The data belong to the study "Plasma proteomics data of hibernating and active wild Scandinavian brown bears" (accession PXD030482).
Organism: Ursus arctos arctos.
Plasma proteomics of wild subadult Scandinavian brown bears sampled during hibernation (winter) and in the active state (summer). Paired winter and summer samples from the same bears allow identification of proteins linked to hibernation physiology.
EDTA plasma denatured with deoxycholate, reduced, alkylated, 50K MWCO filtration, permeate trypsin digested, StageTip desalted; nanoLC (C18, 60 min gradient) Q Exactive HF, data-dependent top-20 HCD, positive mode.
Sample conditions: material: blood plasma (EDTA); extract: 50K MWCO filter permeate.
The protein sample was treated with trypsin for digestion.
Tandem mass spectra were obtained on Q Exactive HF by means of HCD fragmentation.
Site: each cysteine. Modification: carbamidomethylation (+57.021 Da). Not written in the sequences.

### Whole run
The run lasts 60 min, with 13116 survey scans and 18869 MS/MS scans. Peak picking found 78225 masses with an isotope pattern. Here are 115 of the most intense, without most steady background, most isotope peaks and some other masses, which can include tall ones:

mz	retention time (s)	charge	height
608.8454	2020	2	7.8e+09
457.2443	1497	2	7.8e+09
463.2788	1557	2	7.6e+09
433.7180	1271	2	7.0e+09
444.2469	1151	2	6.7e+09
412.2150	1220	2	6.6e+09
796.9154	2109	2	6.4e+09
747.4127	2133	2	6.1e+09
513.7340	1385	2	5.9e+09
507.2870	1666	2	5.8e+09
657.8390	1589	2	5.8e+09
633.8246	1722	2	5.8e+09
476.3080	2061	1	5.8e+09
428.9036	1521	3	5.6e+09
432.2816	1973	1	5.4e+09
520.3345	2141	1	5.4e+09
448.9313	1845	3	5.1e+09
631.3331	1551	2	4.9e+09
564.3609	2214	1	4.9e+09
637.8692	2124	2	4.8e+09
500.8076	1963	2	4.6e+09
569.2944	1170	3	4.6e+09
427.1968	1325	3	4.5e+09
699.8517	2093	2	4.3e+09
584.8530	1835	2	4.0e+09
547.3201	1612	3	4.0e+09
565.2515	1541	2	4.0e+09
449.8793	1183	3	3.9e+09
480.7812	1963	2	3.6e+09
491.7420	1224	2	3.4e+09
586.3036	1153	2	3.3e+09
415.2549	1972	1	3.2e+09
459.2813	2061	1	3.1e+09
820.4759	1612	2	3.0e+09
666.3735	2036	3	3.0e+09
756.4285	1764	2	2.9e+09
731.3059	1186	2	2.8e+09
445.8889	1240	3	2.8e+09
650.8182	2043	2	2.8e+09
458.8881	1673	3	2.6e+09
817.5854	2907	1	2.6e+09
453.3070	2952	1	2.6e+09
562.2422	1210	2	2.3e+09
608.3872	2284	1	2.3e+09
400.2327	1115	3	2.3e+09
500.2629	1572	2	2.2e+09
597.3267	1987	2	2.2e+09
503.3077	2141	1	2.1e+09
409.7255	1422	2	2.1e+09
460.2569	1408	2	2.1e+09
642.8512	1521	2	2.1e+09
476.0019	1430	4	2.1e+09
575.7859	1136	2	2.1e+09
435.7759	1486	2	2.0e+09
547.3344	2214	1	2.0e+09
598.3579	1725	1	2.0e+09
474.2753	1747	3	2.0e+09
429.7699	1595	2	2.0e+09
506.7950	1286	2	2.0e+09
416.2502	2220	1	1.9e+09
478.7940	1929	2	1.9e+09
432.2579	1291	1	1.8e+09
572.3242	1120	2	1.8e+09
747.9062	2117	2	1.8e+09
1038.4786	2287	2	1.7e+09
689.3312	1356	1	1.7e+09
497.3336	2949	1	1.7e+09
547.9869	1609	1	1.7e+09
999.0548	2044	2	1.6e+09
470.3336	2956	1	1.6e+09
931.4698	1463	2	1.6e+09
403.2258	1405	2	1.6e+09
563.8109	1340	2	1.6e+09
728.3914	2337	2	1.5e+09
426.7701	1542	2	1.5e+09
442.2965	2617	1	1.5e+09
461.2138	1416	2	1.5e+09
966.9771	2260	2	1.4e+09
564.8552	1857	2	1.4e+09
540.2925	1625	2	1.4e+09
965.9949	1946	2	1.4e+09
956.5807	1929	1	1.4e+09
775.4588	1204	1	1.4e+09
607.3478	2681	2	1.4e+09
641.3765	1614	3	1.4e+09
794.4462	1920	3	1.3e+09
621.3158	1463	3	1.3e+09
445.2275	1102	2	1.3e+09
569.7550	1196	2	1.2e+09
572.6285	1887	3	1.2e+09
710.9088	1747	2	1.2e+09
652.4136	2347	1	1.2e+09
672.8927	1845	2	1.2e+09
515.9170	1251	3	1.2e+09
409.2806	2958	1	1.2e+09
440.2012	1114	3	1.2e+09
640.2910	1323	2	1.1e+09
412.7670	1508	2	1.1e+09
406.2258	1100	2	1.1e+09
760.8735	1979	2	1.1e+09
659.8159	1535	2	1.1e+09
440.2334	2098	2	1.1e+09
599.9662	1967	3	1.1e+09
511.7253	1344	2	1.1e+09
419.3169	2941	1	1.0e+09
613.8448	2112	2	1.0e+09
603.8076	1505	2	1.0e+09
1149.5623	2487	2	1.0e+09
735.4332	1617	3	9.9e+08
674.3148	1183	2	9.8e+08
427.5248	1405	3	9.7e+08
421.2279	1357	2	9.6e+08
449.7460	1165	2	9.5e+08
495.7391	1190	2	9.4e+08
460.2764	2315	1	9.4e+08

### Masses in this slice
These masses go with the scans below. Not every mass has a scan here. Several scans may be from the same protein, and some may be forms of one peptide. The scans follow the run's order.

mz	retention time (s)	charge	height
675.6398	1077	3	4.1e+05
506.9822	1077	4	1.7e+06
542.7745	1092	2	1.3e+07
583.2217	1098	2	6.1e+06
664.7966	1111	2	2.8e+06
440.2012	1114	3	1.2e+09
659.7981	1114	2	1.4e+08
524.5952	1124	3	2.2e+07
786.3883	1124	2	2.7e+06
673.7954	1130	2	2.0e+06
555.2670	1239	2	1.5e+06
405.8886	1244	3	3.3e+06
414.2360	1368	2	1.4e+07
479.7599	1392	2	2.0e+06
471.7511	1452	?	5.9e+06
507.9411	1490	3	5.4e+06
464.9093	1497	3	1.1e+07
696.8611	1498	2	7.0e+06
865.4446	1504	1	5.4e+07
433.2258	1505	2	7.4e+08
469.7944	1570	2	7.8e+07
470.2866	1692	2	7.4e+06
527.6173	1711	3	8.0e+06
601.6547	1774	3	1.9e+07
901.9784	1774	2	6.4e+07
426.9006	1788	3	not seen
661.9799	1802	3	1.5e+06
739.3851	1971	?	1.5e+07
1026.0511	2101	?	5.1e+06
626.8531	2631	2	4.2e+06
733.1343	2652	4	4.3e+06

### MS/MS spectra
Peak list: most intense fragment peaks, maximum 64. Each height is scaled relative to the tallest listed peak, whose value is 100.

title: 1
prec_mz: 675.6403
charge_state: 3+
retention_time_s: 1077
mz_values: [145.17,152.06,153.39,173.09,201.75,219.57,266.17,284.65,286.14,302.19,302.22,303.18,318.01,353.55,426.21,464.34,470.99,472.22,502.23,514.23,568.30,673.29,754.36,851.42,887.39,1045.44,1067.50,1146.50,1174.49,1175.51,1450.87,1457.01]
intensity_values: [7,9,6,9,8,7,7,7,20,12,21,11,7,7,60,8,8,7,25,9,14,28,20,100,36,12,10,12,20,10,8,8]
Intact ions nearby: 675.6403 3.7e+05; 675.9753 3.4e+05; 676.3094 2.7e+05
Peaks accounted for: y3+ +GAR = 303.18, y5+ +HQ = 568.30, y5++ = 284.65, y7+ +GE = 754.36, y8+ +P = 851.42, y8++ = 426.21, y10+ +SE = 1067.50, b4+ = 502.23, b6+ +GN = 673.29, b8+ +VD = 887.39, b10+ +AS = 1045.44, b11+ +E = 1174.49, b10-H2O++ = 514.23, a11+ = 1146.50, internal VDA = 286.14
Ranking:
1. TREN(+0.98)GNVDASEPGEHQGAR | probable
Protein: SPARC (SPARCL1, A0A452SMM0, Ursus americanus)

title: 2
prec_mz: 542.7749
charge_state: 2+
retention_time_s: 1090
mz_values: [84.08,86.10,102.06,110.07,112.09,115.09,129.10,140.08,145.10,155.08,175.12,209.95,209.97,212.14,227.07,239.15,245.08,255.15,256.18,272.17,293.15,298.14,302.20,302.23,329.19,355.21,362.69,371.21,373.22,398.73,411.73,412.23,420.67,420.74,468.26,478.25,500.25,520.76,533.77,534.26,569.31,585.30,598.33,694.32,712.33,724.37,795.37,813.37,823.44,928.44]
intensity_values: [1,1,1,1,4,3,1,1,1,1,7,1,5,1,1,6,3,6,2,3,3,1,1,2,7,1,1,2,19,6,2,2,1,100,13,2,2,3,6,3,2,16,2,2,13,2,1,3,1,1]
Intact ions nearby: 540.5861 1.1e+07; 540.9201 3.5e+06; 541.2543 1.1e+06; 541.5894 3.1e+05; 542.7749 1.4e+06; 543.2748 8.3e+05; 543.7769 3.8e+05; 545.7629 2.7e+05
Peaks accounted for: y1+ +R = 175.12, y2+ +P = 272.17, y3+ +T = 373.22, y5+ +PD = 585.30, y5++ = 293.15, y6++ +R = 371.21, y7++ +V = 420.74, y8++ +D = 478.25, b2+ +ED = 245.08, b4+ +VR = 500.25, b6+ +PD = 712.33, b7+ +T = 813.37, y2-NH3+ = 255.15, y3-H2O+ = 355.21, y6-NH3+ = 724.37, y6-NH3++ = 362.69, y7-NH3+ = 823.44, y7-H2O++ = 411.73, y7-NH3++ = 412.23, b2-H2O+ = 227.07, b6-H2O+ = 694.32, b7-H2O+ = 795.37, a1+ = 102.06, precursor-H2O++ = 533.77, precursor-NH3++ = 534.26, internal VR = 256.18, internal DVRP = 468.26, immonium R-NH3 = 112.09
Ranking:
1. EDVRPDTPR | confident
Protein: Serotransferrin (TF, A0A452RUE7, Ursus americanus)

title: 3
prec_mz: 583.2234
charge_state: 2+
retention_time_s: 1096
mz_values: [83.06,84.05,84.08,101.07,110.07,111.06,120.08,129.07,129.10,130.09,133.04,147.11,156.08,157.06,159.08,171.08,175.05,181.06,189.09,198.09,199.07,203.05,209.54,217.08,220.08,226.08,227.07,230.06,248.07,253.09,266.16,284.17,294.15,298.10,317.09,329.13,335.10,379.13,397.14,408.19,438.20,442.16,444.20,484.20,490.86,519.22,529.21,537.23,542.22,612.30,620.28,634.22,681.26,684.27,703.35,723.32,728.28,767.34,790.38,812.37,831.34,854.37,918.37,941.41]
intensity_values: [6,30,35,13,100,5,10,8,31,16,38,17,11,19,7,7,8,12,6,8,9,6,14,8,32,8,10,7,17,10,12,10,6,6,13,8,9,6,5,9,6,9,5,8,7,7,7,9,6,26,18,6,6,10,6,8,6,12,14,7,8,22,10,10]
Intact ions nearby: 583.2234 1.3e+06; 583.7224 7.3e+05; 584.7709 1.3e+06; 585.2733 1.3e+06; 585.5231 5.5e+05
Peaks accounted for: y1+ +K = 147.11, y2+ +M(+15.99) = 294.15, y3+ +N = 408.19, y4+ +E = 537.23, y5+ +M(+15.99) = 684.27, y6+ +F = 831.34, y7+ +S = 918.37, b2+ +CS = 248.07, b3+ +S = 335.10, y1-H2O+ = 129.10, y1-NH3+ = 130.09, y5-CH4SO+ = 620.28, y6-CH4SO+ = 767.34, y7-CH4SO+ = 854.37, y8-CH4SO+ = 941.41, b2-H2O+ = 230.06, b3-H2O+ = 317.09, a1+ = 133.04, a2+ = 220.08, immonium E-H2O = 84.05, immonium K-NH3 = 84.08, immonium F = 120.08
Ranking:
1. CSSFM(+15.99)ENM(+15.99)K | confident
Protein: Serotransferrin (TF, A0A452RUE7, Ursus americanus)

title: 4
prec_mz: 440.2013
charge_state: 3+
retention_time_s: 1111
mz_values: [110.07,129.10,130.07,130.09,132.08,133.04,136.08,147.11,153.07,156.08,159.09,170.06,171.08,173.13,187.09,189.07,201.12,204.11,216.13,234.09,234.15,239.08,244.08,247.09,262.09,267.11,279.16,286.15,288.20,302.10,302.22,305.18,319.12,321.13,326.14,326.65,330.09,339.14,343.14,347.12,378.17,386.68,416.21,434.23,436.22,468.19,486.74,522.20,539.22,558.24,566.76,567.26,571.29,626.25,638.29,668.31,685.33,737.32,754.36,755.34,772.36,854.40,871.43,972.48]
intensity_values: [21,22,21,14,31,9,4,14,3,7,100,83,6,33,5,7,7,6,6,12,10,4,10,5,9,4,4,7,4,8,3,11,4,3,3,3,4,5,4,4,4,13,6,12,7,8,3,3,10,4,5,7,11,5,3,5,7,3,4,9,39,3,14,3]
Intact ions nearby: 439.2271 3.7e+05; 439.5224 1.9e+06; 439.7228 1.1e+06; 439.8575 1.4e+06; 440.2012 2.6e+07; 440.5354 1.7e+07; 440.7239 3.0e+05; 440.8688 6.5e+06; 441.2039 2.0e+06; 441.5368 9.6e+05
Peaks accounted for: y1+ +K = 147.11, y2+ +S = 234.15, y3+ +A = 305.18, y4+ +E = 434.23, y5+ +H = 571.29, y5++ = 286.15, y6+ +N = 685.33, y7+ +S = 772.36, y7++ = 386.68, y8+ +V = 871.43, y8++ = 436.22, y9+ +T = 972.48, y9++ = 486.74, y10++ +C = 566.76, b2+ +WC = 347.12, y1-H2O+ = 129.10, y1-NH3+ = 130.09, y2-H2O+ = 216.13, y4-H2O+ = 416.21, y6-NH3+ = 668.31, y7-H2O+ = 754.36, y7-NH3+ = 755.34, y7-NH3++ = 378.17, y8-NH3+ = 854.40, y10-NH3++ = 558.24, a2+ = 319.12, internal TV-CO = 173.13, internal TV = 201.12, internal CT-CO = 234.09, internal CT-H2O = 244.08, internal CT = 262.09, internal HE = 267.11, internal SNH-H2O = 321.13, internal SNH = 339.14, internal SNHE = 468.19, immonium H = 110.07, immonium C(cam) = 133.04, immonium W = 159.09
Ranking:
1. WCTVSNHEASK | confident
Protein: Serotransferrin (TF, A0A452RUE7, Ursus americanus)

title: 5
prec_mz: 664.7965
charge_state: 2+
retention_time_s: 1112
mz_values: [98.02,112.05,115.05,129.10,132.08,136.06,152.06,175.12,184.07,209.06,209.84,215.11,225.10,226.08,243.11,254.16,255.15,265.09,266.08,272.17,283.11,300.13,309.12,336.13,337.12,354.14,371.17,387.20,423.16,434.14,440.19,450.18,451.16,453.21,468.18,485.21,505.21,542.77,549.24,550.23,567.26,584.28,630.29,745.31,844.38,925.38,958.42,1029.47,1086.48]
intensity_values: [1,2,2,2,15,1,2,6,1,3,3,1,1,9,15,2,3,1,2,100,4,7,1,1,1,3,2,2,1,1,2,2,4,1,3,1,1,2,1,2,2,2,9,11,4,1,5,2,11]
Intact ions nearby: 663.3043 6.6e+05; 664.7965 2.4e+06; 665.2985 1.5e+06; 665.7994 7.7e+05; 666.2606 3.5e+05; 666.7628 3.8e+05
Peaks accounted for: y1+ +R = 175.12, y2+ +P = 272.17, y3+ +D = 387.20, y6+ +GAD = 630.29, y7+ +D = 745.31, y8+ +V = 844.38, y9+ +N = 958.42, y10+ +A = 1029.47, y11+ +G = 1086.48, b2+ +NQ = 243.11, b3+ +G = 300.13, b4+ +A = 371.17, b5+ +N = 485.21, b6+ +V = 584.28, y2-H2O+ = 254.16, y2-NH3+ = 255.15, b2-H2O+ = 225.10, b2-NH3+ = 226.08, b3-NH3+ = 283.11, b4-NH3+ = 354.14, b5-NH3+ = 468.18, b6-NH3+ = 567.26, b10-NH3+ = 925.38, a2+ = 215.11
Ranking:
1. NQGANVDGADDPR | confident
Protein: SPARC (SPARCL1, A0A452SMM0, Ursus americanus)

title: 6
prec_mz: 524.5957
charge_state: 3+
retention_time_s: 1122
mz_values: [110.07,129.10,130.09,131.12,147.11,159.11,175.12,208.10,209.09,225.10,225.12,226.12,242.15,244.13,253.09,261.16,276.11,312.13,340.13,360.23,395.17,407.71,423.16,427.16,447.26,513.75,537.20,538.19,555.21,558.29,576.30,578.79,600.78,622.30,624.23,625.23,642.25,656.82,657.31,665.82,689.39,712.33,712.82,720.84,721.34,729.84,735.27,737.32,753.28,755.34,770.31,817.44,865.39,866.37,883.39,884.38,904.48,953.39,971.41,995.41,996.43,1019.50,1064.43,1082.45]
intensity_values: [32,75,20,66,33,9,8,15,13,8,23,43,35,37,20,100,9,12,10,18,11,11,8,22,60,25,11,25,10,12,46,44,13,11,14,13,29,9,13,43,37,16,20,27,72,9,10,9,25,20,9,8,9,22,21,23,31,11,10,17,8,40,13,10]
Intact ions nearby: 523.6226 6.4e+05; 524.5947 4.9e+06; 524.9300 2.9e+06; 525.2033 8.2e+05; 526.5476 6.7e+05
Peaks accounted for: y1+ +K = 147.11, y2+ +N = 261.16, y3+ +V = 360.23, y4+ +S = 447.26, y5+ +E = 576.30, y6+ +L = 689.39, y7+ +Q = 817.44, y8+ +S = 904.48, y9+ +D = 1019.50, y10++ +H = 578.79, y11++ +S = 622.30, y12++ +S = 665.82, y13++ +Q = 729.84, b2+ +IQ = 242.15, b7+ = 755.34, b8+ +Q = 883.39, y1-H2O+ = 129.10, y1-NH3+ = 130.09, y2-NH3+ = 244.13, y5-H2O+ = 558.29, y12-H2O++ = 656.82, y12-NH3++ = 657.31, y13-H2O++ = 720.84, y13-NH3++ = 721.34, b2-NH3+ = 225.12, b7-H2O+ = 737.32, b8-H2O+ = 865.39, b8-NH3+ = 866.37, internal SH = 225.10, internal HD = 253.09, internal SHD = 340.13, internal SSHD = 427.16, immonium H = 110.07
Ranking:
1. IQSSHDSQLESVNK | confident
Protein: Golgi membrane protein 1 isoform X1 (GOLM1, A0A8M1F238, Ursus maritimus)

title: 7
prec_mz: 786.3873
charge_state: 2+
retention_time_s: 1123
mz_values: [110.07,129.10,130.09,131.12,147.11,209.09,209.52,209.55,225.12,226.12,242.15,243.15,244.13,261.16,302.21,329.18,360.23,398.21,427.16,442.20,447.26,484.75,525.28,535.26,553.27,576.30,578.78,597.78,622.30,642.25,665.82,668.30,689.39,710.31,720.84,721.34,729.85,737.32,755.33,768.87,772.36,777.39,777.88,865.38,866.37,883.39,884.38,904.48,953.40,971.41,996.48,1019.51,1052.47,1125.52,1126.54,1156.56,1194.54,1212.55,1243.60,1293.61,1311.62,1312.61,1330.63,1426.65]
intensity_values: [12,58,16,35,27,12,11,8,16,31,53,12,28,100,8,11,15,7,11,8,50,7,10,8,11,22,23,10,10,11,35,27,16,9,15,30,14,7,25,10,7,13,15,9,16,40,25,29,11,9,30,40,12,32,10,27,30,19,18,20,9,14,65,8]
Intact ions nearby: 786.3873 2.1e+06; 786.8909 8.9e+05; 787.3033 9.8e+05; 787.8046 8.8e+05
Same neutral mass as scan 6, in a different charge state and at about the same time. Recurring here: that scan's y5+, y6+, y8+, y9+, y10++, y11++, y12++ and y13++.
Peaks accounted for: y1+ +K = 147.11, y2+ +N = 261.16, y3+ +V = 360.23, y4+ +S = 447.26, y5+ +E = 576.30, y6+ +L = 689.39, y8+ +SQ = 904.48, y9+ +D = 1019.51, y10+ +H = 1156.56, y10++ = 578.78, y11+ +S = 1243.60, y11++ = 622.30, y12+ +S = 1330.63, y12++ = 665.82, y13++ +Q = 729.85, b2+ +IQ = 242.15, b3+ +S = 329.18, b5+ +SH = 553.27, b6+ +D = 668.30, b7+ +S = 755.33, b8+ +Q = 883.39, b8++ = 442.20, b9+ +L = 996.48, b10+ +E = 1125.52, b11+ +S = 1212.55, b12+ +V = 1311.62, y1-H2O+ = 129.10, y1-NH3+ = 130.09, y2-H2O+ = 243.15, y2-NH3+ = 244.13, y12-H2O+ = 1312.61, y13-H2O++ = 720.84, y13-NH3++ = 721.34, b2-NH3+ = 225.12, b4-H2O+ = 398.21, b5-H2O+ = 535.26, b7-H2O+ = 737.32, b8-H2O+ = 865.38, b8-NH3+ = 866.37, b11-H2O+ = 1194.54, b11-H2O++ = 597.78, b12-H2O+ = 1293.61, a5+ = 525.28, precursor-H2O++ = 777.39, precursor-NH3++ = 777.88, internal SSHD = 427.16, immonium H = 110.07
Ranking:
1. IQSSHDSQLESVNK | confident
Protein: Golgi membrane protein 1 isoform X1 (GOLM1, A0A8M1F238, Ursus maritimus)

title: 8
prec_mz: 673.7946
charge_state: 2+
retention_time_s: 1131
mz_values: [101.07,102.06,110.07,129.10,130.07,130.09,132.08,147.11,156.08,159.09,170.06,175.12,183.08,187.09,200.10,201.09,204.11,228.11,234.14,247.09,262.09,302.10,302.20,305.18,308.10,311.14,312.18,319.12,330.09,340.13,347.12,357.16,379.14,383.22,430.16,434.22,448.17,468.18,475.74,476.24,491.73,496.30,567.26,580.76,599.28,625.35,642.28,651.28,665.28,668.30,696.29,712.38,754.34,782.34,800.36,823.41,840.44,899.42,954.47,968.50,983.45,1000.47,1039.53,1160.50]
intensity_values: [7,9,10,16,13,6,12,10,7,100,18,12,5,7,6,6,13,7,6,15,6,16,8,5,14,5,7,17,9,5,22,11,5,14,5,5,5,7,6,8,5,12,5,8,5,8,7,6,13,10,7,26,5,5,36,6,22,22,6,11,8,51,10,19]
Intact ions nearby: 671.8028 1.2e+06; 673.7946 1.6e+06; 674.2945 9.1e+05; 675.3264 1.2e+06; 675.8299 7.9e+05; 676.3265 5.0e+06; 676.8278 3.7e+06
Relative to scan 4, the neutral mass is about 27.99 Da heavier. Recurring here: that scan's b2+, y1+, y2+, y3+ and y4+. Moved by the same mass, divided by the ion's charge: scan 4's y7+ to 800.36, y8+ to 899.42, y9+ to 1000.47, y10++ to 580.76.
Peaks accounted for: y1+ +K = 147.11, y2+ +S = 234.14, y3+ +A = 305.18, y4+ +E = 434.22, y7+ +S(+27.99)NH = 800.36, y8+ +V = 899.42, y9+ +T = 1000.47, y10+ +C = 1160.50, y10++ = 580.76, b2+ +WC = 347.12, b3+ +T = 448.17, y1-H2O+ = 129.10, y1-NH3+ = 130.09, y6-NH3+ = 668.30, y7-H2O+ = 782.34, y9-NH3+ = 983.45, y9-H2O++ = 491.73, b3-H2O+ = 430.16, a2+ = 319.12, precursor-NH3++ = 665.28, internal EA-H2O = 183.08, internal EA = 201.09, immonium E = 102.06, immonium H = 110.07, immonium W = 159.09
Ranking:
1. WCTVS(+27.99)NHEASK | possible
Protein: Serotransferrin (TF, A0A452RUE7, Ursus americanus), if the peptide is right

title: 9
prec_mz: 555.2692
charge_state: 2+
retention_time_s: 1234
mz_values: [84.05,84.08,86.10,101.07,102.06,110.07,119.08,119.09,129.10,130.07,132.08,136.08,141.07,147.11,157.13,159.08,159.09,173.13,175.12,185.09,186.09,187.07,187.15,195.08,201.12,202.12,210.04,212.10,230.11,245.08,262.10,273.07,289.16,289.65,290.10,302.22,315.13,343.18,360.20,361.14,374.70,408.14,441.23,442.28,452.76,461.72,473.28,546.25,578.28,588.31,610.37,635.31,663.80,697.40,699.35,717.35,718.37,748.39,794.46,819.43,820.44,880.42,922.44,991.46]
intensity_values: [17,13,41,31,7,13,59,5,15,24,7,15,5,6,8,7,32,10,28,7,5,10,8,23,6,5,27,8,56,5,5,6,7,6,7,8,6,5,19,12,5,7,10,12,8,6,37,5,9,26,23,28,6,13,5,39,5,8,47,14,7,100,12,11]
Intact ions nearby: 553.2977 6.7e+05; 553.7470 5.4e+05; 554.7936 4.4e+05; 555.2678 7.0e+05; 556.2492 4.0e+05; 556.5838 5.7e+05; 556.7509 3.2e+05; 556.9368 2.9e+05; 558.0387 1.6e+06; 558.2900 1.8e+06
Peaks accounted for: y1+ +R = 175.12, y2+ +N = 289.16, y3+ +A = 360.20, y4+ +I = 473.28, y5+ +D = 588.31, y6+ +E = 717.35, y7+ +Y = 880.42, b2+ +TQ = 230.11, y3-NH3+ = 343.18, y6-H2O+ = 699.35, y8-NH3+ = 991.46, b2-H2O+ = 212.10, a2+ = 202.12, internal YED = 408.14, immonium E-H2O = 84.05, immonium L/I = 86.10, immonium Q = 101.07, immonium E = 102.06, immonium Y = 136.08
Ranking:
1. TQYEDIANR | confident
Protein: Keratin, type II cytoskeletal 8 (KRT8, A0A8M1GRY1, Ursus maritimus) (or a close relative)

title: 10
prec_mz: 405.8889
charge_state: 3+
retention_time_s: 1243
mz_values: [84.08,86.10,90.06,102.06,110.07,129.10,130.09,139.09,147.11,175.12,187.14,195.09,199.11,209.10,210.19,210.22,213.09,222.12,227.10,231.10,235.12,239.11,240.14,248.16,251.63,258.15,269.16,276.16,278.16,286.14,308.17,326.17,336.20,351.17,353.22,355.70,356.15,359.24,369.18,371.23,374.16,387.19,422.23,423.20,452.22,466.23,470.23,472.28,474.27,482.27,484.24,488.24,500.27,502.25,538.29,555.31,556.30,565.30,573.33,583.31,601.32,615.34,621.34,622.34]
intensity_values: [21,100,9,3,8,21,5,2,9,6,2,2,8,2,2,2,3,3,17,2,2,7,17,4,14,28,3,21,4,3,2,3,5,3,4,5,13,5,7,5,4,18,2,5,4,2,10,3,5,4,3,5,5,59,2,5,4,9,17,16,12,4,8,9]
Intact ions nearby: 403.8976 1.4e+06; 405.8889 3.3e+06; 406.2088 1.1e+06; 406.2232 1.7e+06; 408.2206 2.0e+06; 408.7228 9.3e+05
Peaks accounted for: y1+ +K = 147.11, y2+ +E = 276.16, y4+ +PE = 502.25, y4++ = 251.63, y5+ +I = 615.34, y5++ = 308.17, b2+ +EK = 258.15, b3+ +E = 387.19, b4+ +T = 488.24, b5+ +I = 601.32, y1-H2O+ = 129.10, y1-NH3+ = 130.09, y4-H2O+ = 484.24, b2-H2O+ = 240.14, b3-H2O+ = 369.18, b4-H2O+ = 470.23, b5-H2O+ = 583.31, a1+ = 102.06, internal PE-CO = 199.11, internal ET-H2O = 213.09, internal PE = 227.10, internal ET = 231.10, internal PEE = 356.15, internal KETI = 472.28, immonium K-NH3 = 84.08, immonium L/I = 86.10
Ranking:
1. EKETIIPEEK | confident
Protein: Mimecan (OGN, A0A384C2K8, Ursus maritimus)

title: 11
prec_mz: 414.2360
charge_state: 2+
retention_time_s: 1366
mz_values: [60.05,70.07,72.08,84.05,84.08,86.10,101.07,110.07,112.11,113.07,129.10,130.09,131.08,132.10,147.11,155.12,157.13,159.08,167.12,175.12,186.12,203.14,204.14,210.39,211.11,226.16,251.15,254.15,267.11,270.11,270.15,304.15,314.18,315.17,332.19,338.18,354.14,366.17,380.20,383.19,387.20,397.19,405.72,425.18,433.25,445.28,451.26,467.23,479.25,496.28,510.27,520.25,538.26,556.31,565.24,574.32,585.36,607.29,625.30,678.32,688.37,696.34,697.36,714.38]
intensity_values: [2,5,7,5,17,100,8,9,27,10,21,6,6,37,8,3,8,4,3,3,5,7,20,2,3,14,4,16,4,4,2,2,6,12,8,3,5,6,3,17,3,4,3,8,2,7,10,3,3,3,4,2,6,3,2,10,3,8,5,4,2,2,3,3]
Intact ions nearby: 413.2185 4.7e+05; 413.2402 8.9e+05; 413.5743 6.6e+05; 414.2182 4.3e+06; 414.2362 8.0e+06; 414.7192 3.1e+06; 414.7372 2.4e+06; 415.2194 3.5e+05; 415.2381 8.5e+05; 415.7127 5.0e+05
Peaks accounted for: y1+ +K = 147.11, y2+ +G = 204.14, y3+ +Q = 332.19, y4+ +L = 445.28, y5+ +E = 574.32, y6+ +N = 688.37, b2+ +(+26.02)-LN = 254.15, b3+ +E = 383.19, y1-H2O+ = 129.10, y1-NH3+ = 130.09, y2-H2O+ = 186.12, y3-H2O+ = 314.18, y3-NH3+ = 315.17, y5-H2O+ = 556.31, b3-NH3+ = 366.17, b4-NH3+ = 479.25, a1+ = 112.11, a2+ = 226.16, precursor-NH3++ = 405.72, immonium E-H2O = 84.05, immonium K-NH3 = 84.08, immonium L/I = 86.10, immonium Q = 101.07
Ranking:
1. (+26.02)-LNELQGK | probable
Protein: Serotransferrin (TF, A0A452RUE7, Ursus americanus)

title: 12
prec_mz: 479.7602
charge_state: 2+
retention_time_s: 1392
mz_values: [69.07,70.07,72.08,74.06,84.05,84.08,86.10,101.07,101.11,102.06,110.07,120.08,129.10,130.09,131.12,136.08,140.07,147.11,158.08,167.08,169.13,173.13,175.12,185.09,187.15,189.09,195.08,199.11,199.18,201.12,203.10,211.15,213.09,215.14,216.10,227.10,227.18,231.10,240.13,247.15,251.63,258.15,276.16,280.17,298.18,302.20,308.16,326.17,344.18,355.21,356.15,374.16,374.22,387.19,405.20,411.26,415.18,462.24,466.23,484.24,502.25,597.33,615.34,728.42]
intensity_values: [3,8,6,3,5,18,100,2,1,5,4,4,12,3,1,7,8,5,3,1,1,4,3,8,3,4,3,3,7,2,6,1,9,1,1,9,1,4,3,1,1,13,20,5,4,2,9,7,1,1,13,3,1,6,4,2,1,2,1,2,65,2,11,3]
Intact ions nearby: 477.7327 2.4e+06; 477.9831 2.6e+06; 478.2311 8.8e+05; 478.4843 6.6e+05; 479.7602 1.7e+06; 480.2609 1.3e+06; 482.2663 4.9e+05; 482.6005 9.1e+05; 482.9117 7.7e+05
Relative to scan 10, this peptide measures about 257.14 Da lighter. Shared peaks include that scan's y1+, y2+, y4+, y4++ and y5+. Moved by the same mass: that scan's b4+ to 231.10 (b2+ here), b5+ to 344.18 (b3+ here).
Peaks accounted for: y1+ +K = 147.11, y2+ +E = 276.16, y3+ +E = 405.20, y4+ +P = 502.25, y4++ = 251.63, y5+ +I = 615.34, y6+ +I = 728.42, b2+ +ET = 231.10, b3+ +I = 344.18, y1-H2O+ = 129.10, y1-NH3+ = 130.09, y2-H2O+ = 258.15, y3-H2O+ = 387.19, y4-H2O+ = 484.24, b2-H2O+ = 213.09, b3-H2O+ = 326.17, a1+ = 102.06, a2+ = 203.10, internal TI-CO = 187.15, internal PE-CO = 199.11, internal II-CO = 199.18, internal IP = 211.15, internal TI = 215.14, internal PE = 227.10, internal II = 227.18, internal PEE = 356.15, immonium P = 70.07, immonium T = 74.06, immonium E-H2O = 84.05, immonium K-NH3 = 84.08, immonium L/I = 86.10, immonium K = 101.11
Ranking:
1. ETIIPEEK | confident
Protein: Mimecan (OGN, A0A384C2K8, Ursus maritimus)

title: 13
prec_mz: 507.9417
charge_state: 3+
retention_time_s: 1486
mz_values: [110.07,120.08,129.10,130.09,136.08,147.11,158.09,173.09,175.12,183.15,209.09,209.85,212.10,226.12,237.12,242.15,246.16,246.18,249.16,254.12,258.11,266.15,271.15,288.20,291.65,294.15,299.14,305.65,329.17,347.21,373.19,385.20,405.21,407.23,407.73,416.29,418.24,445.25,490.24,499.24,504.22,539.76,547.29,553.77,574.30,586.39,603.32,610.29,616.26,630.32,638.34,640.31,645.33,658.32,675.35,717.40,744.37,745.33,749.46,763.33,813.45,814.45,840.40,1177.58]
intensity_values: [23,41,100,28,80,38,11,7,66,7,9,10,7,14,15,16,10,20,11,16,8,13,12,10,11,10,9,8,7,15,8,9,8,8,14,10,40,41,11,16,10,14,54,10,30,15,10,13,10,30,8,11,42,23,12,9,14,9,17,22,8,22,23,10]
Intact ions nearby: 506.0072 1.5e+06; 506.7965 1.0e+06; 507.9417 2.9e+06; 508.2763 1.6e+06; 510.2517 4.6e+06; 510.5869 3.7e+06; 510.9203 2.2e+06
Peaks accounted for: y1+ +K = 147.11, y2+ +V = 246.18, y4+ +AV = 416.29, y6+ +AV = 586.39, y7+ +Y = 749.46, b4++ = 237.12, b5+ +H = 610.29, b5++ = 305.65, b9++ = 553.77, b10+ +A = 1177.58, y1-H2O+ = 129.10, y1-NH3+ = 130.09, b2-H2O+ = 226.12, internal AVA = 242.15, internal YAVA = 405.21, immonium H = 110.07, immonium Y = 136.08
Ranking:
1. DKQTHYYAVAVVK | confident
Protein: Serotransferrin (TF, A0A452RUE7, Ursus americanus)

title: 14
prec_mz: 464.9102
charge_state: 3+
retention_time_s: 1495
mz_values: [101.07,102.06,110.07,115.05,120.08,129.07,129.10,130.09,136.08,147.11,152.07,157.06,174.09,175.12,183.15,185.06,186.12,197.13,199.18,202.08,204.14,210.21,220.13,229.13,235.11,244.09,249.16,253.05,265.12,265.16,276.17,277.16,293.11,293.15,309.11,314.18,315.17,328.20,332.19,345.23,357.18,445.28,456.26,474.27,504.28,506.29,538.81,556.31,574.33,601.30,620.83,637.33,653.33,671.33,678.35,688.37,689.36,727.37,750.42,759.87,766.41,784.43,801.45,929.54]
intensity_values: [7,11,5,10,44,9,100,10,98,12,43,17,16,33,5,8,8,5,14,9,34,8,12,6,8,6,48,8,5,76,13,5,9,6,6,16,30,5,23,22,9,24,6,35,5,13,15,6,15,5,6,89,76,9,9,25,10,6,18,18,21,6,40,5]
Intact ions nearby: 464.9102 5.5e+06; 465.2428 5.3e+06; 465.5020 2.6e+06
Relative to scan 11, this peptide measures about 565.25 Da heavier. Shared peaks include that scan's y1+, y2+, y3+, y4+, y5+ and y6+.
Peaks accounted for: y1+ +K = 147.11, y2+ +G = 204.14, y3+ +Q = 332.19, y4+ +L = 445.28, y5+ +E = 574.33, y6+ +N = 688.37, y7+ +L = 801.45, y8+ +K = 929.54, y9++ +F = 538.81, b2+ +NS = 202.08, y1-H2O+ = 129.10, y1-NH3+ = 130.09, y2-H2O+ = 186.12, y3-H2O+ = 314.18, y3-NH3+ = 315.17, y5-H2O+ = 556.31, y6-NH3+ = 671.33, y7-NH3+ = 784.43, b2-NH3+ = 185.06, a2+ = 174.09, internal LNE = 357.18, internal DFKL = 504.28, immonium Q = 101.07, immonium E = 102.06, immonium F = 120.08
Ranking:
1. NSDFKLNELQGK | confident
Protein: Serotransferrin (TF, A0A452RUE7, Ursus americanus)

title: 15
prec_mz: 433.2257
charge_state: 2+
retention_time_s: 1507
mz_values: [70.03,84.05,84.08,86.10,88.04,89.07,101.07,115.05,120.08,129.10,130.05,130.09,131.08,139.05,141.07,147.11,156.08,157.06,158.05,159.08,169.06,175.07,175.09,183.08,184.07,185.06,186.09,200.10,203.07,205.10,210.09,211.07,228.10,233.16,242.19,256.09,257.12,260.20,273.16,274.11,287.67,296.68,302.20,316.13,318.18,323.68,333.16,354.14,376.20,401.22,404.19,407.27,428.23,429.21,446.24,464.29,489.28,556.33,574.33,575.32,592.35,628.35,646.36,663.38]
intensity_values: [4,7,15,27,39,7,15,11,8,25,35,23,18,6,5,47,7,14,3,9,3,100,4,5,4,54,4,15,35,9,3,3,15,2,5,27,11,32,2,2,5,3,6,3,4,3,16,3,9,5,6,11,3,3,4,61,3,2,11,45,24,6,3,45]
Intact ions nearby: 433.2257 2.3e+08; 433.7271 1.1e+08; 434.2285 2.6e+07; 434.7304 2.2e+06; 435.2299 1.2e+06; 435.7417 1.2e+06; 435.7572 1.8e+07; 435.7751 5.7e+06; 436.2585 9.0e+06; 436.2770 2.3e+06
Peaks accounted for: y1+ +K = 147.11, y2+ +L = 260.20, y3+ +F = 407.27, y4+ +G = 464.29, y5+ +Q = 592.35, y5++ = 296.68, y6+ +A = 663.38, b2+ +DS = 203.07, b3+ +A = 274.11, y1-H2O+ = 129.10, y1-NH3+ = 130.09, y2-H2O+ = 242.19, y5-NH3+ = 575.32, y6-NH3+ = 646.36, y6-NH3++ = 323.68, b2-H2O+ = 185.06, b3-H2O+ = 256.09, a1+ = 88.04, a2+ = 175.07, internal SA-CO = 131.08, internal SA-H2O = 141.07, internal SA = 159.08, internal QG = 186.09, internal AQ = 200.10, internal GF = 205.10, internal AQG = 257.12, internal GFL = 318.18, internal QGF = 333.16, internal AQGF = 404.19, internal QGFL = 446.24, immonium Q-NH3 = 84.05, immonium K-NH3 = 84.08, immonium L/I = 86.10, immonium Q = 101.07, immonium F = 120.08
Ranking:
1. DSAQGFLK | confident
Protein: Serotransferrin (TF, A0A452RUE7, Ursus americanus)

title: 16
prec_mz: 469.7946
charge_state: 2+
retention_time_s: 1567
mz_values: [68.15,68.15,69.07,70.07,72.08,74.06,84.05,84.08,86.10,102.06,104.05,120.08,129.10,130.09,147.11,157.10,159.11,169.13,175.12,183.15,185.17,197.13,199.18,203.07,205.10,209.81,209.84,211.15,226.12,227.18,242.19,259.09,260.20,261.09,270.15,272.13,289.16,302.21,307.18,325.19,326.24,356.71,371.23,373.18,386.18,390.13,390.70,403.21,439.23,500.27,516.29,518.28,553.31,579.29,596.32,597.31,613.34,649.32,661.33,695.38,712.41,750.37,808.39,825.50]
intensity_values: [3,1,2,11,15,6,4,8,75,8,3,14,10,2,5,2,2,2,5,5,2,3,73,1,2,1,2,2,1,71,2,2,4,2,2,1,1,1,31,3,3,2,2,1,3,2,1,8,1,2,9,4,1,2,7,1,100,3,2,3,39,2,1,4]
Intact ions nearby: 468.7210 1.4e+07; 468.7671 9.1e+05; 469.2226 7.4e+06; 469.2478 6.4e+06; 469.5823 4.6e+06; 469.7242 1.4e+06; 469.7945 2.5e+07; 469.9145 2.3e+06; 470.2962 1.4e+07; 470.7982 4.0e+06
Peaks accounted for: y1+ +R = 175.12, y2+ +N = 289.16, y3+ +N = 403.21, y4+ +L = 516.29, y5+ +P = 613.34, y5++ = 307.18, y6+ +V = 712.41, y6++ = 356.71, y7+ +I = 825.50, b2+ +II = 227.18, b3+ +V = 326.24, y2-NH3+ = 272.13, y3-NH3+ = 386.18, y5-NH3+ = 596.32, y6-NH3+ = 695.38, a2+ = 199.18, internal VP-CO = 169.13, internal PL-CO = 183.15, internal VP = 197.13, internal PL = 211.15, internal PLN = 325.19, internal PLNN = 439.23, immonium P = 70.07, immonium V = 72.08, immonium L/I = 86.10
Ranking:
1. IIVPLNNR | confident
Protein: Joining chain of multimeric IgA and IgM (JCHAIN, A0A452QYQ7, Ursus americanus)

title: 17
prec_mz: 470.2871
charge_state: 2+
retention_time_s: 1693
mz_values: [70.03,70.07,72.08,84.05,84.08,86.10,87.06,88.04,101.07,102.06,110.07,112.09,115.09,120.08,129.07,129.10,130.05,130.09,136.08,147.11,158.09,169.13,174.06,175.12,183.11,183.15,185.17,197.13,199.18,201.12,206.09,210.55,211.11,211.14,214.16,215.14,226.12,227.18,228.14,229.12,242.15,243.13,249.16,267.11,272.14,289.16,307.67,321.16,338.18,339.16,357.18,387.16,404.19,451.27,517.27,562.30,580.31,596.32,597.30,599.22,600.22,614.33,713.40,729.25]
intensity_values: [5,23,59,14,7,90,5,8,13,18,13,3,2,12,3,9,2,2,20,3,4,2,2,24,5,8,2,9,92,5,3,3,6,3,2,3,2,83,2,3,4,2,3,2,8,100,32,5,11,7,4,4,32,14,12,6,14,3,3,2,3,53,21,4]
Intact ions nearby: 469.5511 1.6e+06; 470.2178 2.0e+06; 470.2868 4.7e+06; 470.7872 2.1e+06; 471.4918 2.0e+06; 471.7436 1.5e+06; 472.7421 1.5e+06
Relative to scan 16, this peptide measures about 0.99 Da heavier. Recurring here: that scan's b2+, y1+ and y2+. Moved by the same mass, divided by the ion's charge: scan 16's y3+ to 404.19, y4+ to 517.27, y5+ to 614.33, y5++ to 307.67, y6+ to 713.40.
Peaks accounted for: y1+ +R = 175.12, y2+ +N = 289.16, y3+ +N(+0.98) = 404.19, y4+ +L = 517.27, y5+ +P = 614.33, y5++ = 307.67, y6+ +V = 713.40, b2+ +II = 227.18, y1-NH3+ = 158.09, y2-NH3+ = 272.14, y3-NH3+ = 387.16, y5-NH3+ = 597.30, a2+ = 199.18, internal VP-CO = 169.13, internal PL-CO = 183.15, internal VP = 197.13, internal LN(+0.98)-CO = 201.12, internal PL = 211.14, internal LN(+0.98) = 229.12, immonium P = 70.07, immonium V = 72.08, immonium L/I = 86.10, immonium N = 87.06, immonium R-NH3 = 112.09
Ranking:
1. IIVPLN(+0.98)NR | confident
Protein: Joining chain of multimeric IgA and IgM (JCHAIN, A0A452QYQ7, Ursus americanus)

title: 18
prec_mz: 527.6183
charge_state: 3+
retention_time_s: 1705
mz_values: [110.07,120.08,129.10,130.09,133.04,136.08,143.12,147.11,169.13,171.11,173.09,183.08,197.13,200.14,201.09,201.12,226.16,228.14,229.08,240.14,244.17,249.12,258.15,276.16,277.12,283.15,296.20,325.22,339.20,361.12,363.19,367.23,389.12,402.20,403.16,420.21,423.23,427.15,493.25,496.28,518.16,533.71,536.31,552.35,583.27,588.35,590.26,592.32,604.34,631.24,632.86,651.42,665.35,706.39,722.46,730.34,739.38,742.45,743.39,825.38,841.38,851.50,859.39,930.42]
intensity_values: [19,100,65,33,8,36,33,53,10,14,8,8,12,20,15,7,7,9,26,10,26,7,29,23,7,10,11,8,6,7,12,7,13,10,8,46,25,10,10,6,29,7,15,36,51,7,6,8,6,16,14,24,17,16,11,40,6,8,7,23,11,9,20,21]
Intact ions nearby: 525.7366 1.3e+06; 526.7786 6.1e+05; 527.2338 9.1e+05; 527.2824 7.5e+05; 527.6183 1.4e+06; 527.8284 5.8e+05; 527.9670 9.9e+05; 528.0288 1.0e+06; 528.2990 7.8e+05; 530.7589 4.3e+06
Peaks accounted for: y1+ +K = 147.11, y2+ +E = 276.16, y3+ +S = 363.19, y4+ +G = 420.21, y5+ +Y = 583.27, y6+ +F = 730.34, y7+ +E = 859.39, y8+ +A = 930.42, b2+ +NL = 228.14, b5+ +KPV = 552.35, b6+ +V = 651.42, b7+ +A = 722.46, b8+ +E = 851.50, y1-H2O+ = 129.10, y1-NH3+ = 130.09, y2-H2O+ = 258.15, y3-H2O++ = 173.09, y4-H2O+ = 402.20, y7-H2O+ = 841.38, b3-NH3+ = 339.20, a2+ = 200.14, internal VA-CO = 143.12, internal PV-CO = 169.13, internal VA = 171.11, internal AE-H2O = 183.08, internal PV = 197.13, internal AE = 201.09, internal KP = 226.16, internal EF-CO = 249.12, internal EF = 277.12, internal PVV = 296.20, internal KPV = 325.22, internal PVVA = 367.23, internal PVVAE = 496.28, immonium F = 120.08, immonium Y = 136.08
Ranking:
1. NLKPVVAEFYGSEK | confident
Protein: Serotransferrin (TF, A0A452RUE7, Ursus americanus)

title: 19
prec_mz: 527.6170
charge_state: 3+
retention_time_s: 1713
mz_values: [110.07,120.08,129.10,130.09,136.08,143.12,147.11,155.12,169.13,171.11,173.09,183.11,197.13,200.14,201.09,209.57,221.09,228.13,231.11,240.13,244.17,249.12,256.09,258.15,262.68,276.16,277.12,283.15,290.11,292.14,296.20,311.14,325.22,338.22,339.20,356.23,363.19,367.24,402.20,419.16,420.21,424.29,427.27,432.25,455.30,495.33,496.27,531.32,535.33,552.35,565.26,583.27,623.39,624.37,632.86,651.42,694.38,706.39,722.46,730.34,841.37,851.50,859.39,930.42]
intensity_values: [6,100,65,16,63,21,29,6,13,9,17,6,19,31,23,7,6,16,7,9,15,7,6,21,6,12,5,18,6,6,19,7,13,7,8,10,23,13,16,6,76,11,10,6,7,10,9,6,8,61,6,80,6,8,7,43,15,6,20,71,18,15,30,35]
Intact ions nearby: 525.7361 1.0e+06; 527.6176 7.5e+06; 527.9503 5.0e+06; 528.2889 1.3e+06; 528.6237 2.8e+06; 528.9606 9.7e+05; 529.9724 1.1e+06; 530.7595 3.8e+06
Same precursor as scan 18 and at about the same time. Recurring here: scan 18's y1+, y2+, y3+, y4+, y5+, y6+, y7+ and y8+.
Peaks accounted for: y1+ +K = 147.11, y2+ +E = 276.16, y3+ +S = 363.19, y4+ +G = 420.21, y5+ +Y = 583.27, y5++ = 292.14, y6+ +F = 730.34, y7+ +E = 859.39, y8+ +A = 930.42, b2+ +NL = 228.13, b3+ +K = 356.23, b5+ +PV = 552.35, b6+ +V = 651.42, b7+ +A = 722.46, b8+ +E = 851.50, y1-H2O+ = 129.10, y1-NH3+ = 130.09, y2-H2O+ = 258.15, y3-H2O++ = 173.09, y4-H2O+ = 402.20, y5-H2O+ = 565.26, y7-H2O+ = 841.37, b3-H2O+ = 338.22, b3-NH3+ = 339.20, b5-NH3+ = 535.33, a2+ = 200.14, internal VA-CO = 143.12, internal PV-CO = 169.13, internal VA = 171.11, internal PV = 197.13, internal AE = 201.09, internal YG = 221.09, internal EF-CO = 249.12, internal EF = 277.12, internal FY-CO = 283.15, internal PVV = 296.20, internal FY = 311.14, internal KPV = 325.22, internal PVVA = 367.24, internal KPVV = 424.29, immonium F = 120.08, immonium Y = 136.08
Ranking:
1. NLKPVVAEFYGSEK | confident
Protein: Serotransferrin (TF, A0A452RUE7, Ursus americanus)

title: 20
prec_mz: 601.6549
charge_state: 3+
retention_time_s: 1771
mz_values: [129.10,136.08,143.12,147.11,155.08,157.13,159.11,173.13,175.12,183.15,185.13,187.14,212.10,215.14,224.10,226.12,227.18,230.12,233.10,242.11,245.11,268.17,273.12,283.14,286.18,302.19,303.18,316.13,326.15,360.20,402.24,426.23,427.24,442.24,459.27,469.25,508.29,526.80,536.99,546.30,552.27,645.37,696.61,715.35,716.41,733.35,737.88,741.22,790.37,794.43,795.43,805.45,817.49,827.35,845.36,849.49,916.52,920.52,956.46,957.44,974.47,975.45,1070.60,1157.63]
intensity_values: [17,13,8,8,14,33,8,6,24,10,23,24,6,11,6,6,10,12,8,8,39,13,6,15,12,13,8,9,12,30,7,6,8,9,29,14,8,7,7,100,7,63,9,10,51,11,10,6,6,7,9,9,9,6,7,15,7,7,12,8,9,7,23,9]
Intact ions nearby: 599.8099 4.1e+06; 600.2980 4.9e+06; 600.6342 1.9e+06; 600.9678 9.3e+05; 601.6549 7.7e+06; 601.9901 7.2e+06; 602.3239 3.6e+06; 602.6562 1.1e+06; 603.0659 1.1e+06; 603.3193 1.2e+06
Peaks accounted for: y1+ +R = 175.12, y2+ +Q = 303.18, y3+ +G = 360.20, y4+ +V = 459.27, y5+ +S = 546.30, y6+ +V = 645.37, y7+ +A = 716.41, y9+ +SL = 916.52, y11+ +PG = 1070.60, y12+ +S = 1157.63, b2+ +AI = 185.13, b3+ +T = 286.18, b7+ = 733.35, b10+ +PGS = 974.47, y4-NH3+ = 442.24, y11-H2O++ = 526.80, b3-H2O+ = 268.17, b7-H2O+ = 715.35, b10-H2O+ = 956.46, b10-NH3+ = 957.44, a2+ = 157.13, internal PG = 155.08, internal IT-CO = 187.14, internal TQ-H2O = 212.10, internal IT = 215.14, internal SPG-H2O = 224.10, internal TQ = 230.12, internal TM = 233.10, internal SPG = 242.11, internal PGSLA = 426.23
Ranking:
1. AITMTQSPGSLAVSVGQR | confident
Protein: Ig-like domain-containing protein (A0A452TS32, Ursus maritimus)

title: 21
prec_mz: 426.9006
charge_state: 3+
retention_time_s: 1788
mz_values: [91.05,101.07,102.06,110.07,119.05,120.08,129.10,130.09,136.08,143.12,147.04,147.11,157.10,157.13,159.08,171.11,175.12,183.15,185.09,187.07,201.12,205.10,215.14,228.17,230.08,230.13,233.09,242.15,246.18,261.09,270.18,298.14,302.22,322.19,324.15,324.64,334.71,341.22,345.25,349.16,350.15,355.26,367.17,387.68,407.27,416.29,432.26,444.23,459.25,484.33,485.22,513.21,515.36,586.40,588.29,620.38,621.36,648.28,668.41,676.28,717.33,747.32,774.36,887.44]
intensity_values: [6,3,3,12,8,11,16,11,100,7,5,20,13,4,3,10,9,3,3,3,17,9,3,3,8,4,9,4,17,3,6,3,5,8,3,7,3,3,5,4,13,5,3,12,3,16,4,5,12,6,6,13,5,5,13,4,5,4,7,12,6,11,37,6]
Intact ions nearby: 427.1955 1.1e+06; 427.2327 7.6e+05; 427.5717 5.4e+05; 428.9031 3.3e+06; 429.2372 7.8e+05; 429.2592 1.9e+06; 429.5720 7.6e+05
Against scan 13, this peptide measures about 243.12 Da lighter. Shared peaks include scan 13's y1+, y2+, y4+ and y6+. Shifted by that mass: that scan's b5+ to 367.17 (b3+ here).
Peaks accounted for: y1+ +K = 147.11, y2+ +V = 246.18, y3+ +V = 345.25, y4+ +A = 416.29, y5+ +V = 515.36, y6+ +A = 586.40, b3+ +QTH = 367.17, y1-H2O+ = 129.10, y1-NH3+ = 130.09, y2-H2O+ = 228.17, b3-H2O+ = 349.16, b3-NH3+ = 350.15, b4-NH3+ = 513.21, b5-NH3+ = 676.28, b6-NH3+ = 747.32, a1+ = 101.07, internal AV-CO = 143.12, internal AV = 171.11, internal AVA = 242.15, internal VAV = 270.18, internal AVAV = 341.22, immonium H = 110.07, immonium Y = 136.08
Ranking:
1. QTHYYAVAVVK | confident
Protein: Serotransferrin (TF, A0A452RUE7, Ursus americanus)

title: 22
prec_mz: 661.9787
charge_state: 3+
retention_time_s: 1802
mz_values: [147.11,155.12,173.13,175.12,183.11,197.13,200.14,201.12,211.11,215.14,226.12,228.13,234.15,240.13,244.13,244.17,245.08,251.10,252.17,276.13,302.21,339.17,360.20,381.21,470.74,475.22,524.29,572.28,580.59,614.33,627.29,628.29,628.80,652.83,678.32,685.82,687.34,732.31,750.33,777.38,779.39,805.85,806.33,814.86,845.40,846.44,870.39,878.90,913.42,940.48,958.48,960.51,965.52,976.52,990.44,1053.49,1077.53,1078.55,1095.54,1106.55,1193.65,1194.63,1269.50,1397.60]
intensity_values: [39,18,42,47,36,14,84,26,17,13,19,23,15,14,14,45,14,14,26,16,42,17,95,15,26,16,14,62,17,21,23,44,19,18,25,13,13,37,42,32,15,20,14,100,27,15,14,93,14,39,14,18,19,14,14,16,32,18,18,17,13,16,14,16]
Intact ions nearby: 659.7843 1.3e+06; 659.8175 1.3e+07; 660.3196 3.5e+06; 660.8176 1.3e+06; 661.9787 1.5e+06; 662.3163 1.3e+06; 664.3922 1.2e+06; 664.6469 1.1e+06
Peaks accounted for: y1+ +R = 175.12, y3+ +GQ = 360.20, y4+ +D = 475.22, y5+ +P = 572.28, y6+ +C = 732.31, y7+ +L = 845.40, y8+ +L = 958.48, y11++ +D(+21.98)FQ = 685.82, y12++ +E = 750.33, y13++ +E = 814.86, y14++ +K = 878.90, b2+ +NL = 228.13, y13-H2O++ = 805.85, y14-NH3++ = 870.39, b2-NH3+ = 211.11, a2+ = 200.14, internal FQ = 276.13
Ranking:
1. NLKEEDFQLLCPDGQR with a sodium ion in place of a proton (+21.982 Da); the site is not settled | probable
Protein: a variant or close relative of Serotransferrin (TF, A0A452RUE7, Ursus americanus)

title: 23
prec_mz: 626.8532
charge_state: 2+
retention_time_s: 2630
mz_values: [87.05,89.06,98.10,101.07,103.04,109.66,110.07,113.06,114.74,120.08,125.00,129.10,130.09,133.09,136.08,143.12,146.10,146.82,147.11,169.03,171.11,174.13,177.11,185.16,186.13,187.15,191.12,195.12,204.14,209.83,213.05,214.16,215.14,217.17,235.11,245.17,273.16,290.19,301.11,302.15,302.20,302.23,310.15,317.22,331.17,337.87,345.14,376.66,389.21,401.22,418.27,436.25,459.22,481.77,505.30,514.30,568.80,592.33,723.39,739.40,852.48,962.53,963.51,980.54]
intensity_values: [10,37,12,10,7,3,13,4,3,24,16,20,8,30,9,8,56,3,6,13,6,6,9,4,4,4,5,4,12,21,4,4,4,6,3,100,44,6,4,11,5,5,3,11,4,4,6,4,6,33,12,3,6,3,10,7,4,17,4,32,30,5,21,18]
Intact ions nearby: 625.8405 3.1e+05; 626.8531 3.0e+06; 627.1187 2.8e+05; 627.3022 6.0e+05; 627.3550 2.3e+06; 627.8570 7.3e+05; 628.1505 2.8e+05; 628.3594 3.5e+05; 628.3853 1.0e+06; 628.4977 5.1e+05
Peaks accounted for: y1+ +K = 147.11, y2+ +G = 204.14, y3+ +L = 317.22, y4+ +T = 418.27, y5+ +S = 505.30, y6+ +S = 592.33, y7+ +F = 739.40, y8+ +L = 852.48, y9+ +Q = 980.54, b2+ +(+26.02)-VF = 273.16, b3+ +Q = 401.22, b4+ +L = 514.30, y1-H2O+ = 129.10, y1-NH3+ = 130.09, y2-H2O+ = 186.13, y9-H2O+ = 962.53, y9-NH3+ = 963.51, y9-H2O++ = 481.77, a1+ = 98.10, a2+ = 245.17, internal LG-CO = 143.12, internal LG = 171.11, internal TL-CO = 187.15, internal TL = 215.14, internal FS = 235.11, immonium Q = 101.07, immonium F = 120.08
Ranking:
1. (+26.02)-VFQLFSSTLGK | likely
Protein: Serotransferrin (TF, A0A452RUE7, Ursus americanus), if the peptide is right

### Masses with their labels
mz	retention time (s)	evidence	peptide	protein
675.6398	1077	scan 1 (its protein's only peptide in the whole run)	TREN(+0.98)GNVDASEPGEHQGAR	SPARCL1 (rests on one peptide)
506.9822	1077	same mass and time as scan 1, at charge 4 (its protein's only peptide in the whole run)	TREN(+0.98)GNVDASEPGEHQGAR	SPARCL1 (rests on one peptide)
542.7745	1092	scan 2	EDVRPDTPR	Serotransferrin (A0A452RUE7)
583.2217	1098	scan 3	CSSFM(+15.99)ENM(+15.99)K	Serotransferrin (A0A452RUE7)
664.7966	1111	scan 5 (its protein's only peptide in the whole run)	NQGANVDGADDPR	SPARCL1 (rests on one peptide)
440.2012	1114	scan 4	WCTVSNHEASK	Serotransferrin (A0A452RUE7)
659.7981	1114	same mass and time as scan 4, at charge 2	WCTVSNHEASK	Serotransferrin (A0A452RUE7)
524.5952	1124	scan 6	IQSSHDSQLESVNK	GOLM1
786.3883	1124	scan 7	IQSSHDSQLESVNK	GOLM1
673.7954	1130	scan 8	WCTVS(+27.99)NHEASK (uncertain)	Serotransferrin (A0A452RUE7), if the peptide is right
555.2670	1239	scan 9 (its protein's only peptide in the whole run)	TQYEDIANR	KRT8 (or a close relative) (rests on one peptide)
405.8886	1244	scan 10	EKETIIPEEK	OGN
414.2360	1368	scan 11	(+26.02)-LNELQGK	Serotransferrin (A0A452RUE7)
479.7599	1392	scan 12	ETIIPEEK	OGN
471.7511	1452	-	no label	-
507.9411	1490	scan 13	DKQTHYYAVAVVK	Serotransferrin (A0A452RUE7)
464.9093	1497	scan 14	NSDFKLNELQGK	Serotransferrin (A0A452RUE7)
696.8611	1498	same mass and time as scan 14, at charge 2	NSDFKLNELQGK	Serotransferrin (A0A452RUE7)
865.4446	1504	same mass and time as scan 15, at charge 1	DSAQGFLK	Serotransferrin (A0A452RUE7)
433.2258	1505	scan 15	DSAQGFLK	Serotransferrin (A0A452RUE7)
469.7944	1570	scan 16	IIVPLNNR	JCHAIN
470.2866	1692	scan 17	IIVPLN(+0.98)NR	JCHAIN
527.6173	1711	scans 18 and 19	NLKPVVAEFYGSEK	Serotransferrin (A0A452RUE7)
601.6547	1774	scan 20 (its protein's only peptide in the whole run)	AITMTQSPGSLAVSVGQR	Ig-like domain-containing protein (A0A452TS32) (rests on one peptide)
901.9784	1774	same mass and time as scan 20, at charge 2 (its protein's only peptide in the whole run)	AITMTQSPGSLAVSVGQR	Ig-like domain-containing protein (A0A452TS32) (rests on one peptide)
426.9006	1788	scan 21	QTHYYAVAVVK	Serotransferrin (A0A452RUE7)
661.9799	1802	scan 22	NLKEEDFQLLCPDGQR, carrying a sodium ion in place of a proton (+21.982 Da) at an undetermined site	a variant or close relative of Serotransferrin (A0A452RUE7)
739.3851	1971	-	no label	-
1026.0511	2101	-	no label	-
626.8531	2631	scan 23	(+26.02)-VFQLFSSTLGK (uncertain)	Serotransferrin (A0A452RUE7), if the peptide is right
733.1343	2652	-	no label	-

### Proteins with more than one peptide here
- Scans 1 and 5: 2 peptides of SPARC (SPARCL1, A0A452SMM0, Ursus americanus). These scans cover residues 310-322 and 359-377 of its 633 residues.
- Scans 2, 3, 4, 11, 13, 14, 15, 18, 19, 21 and 22: 10 peptides of Serotransferrin (TF, A0A452RUE7, Ursus americanus) or of its close relatives. Scans 8 and 23 may belong here too.
- Scans 10 and 12: 2 peptides of Mimecan (OGN, A0A384C2K8, Ursus maritimus). These scans cover residues 123-132 of its 361 residues.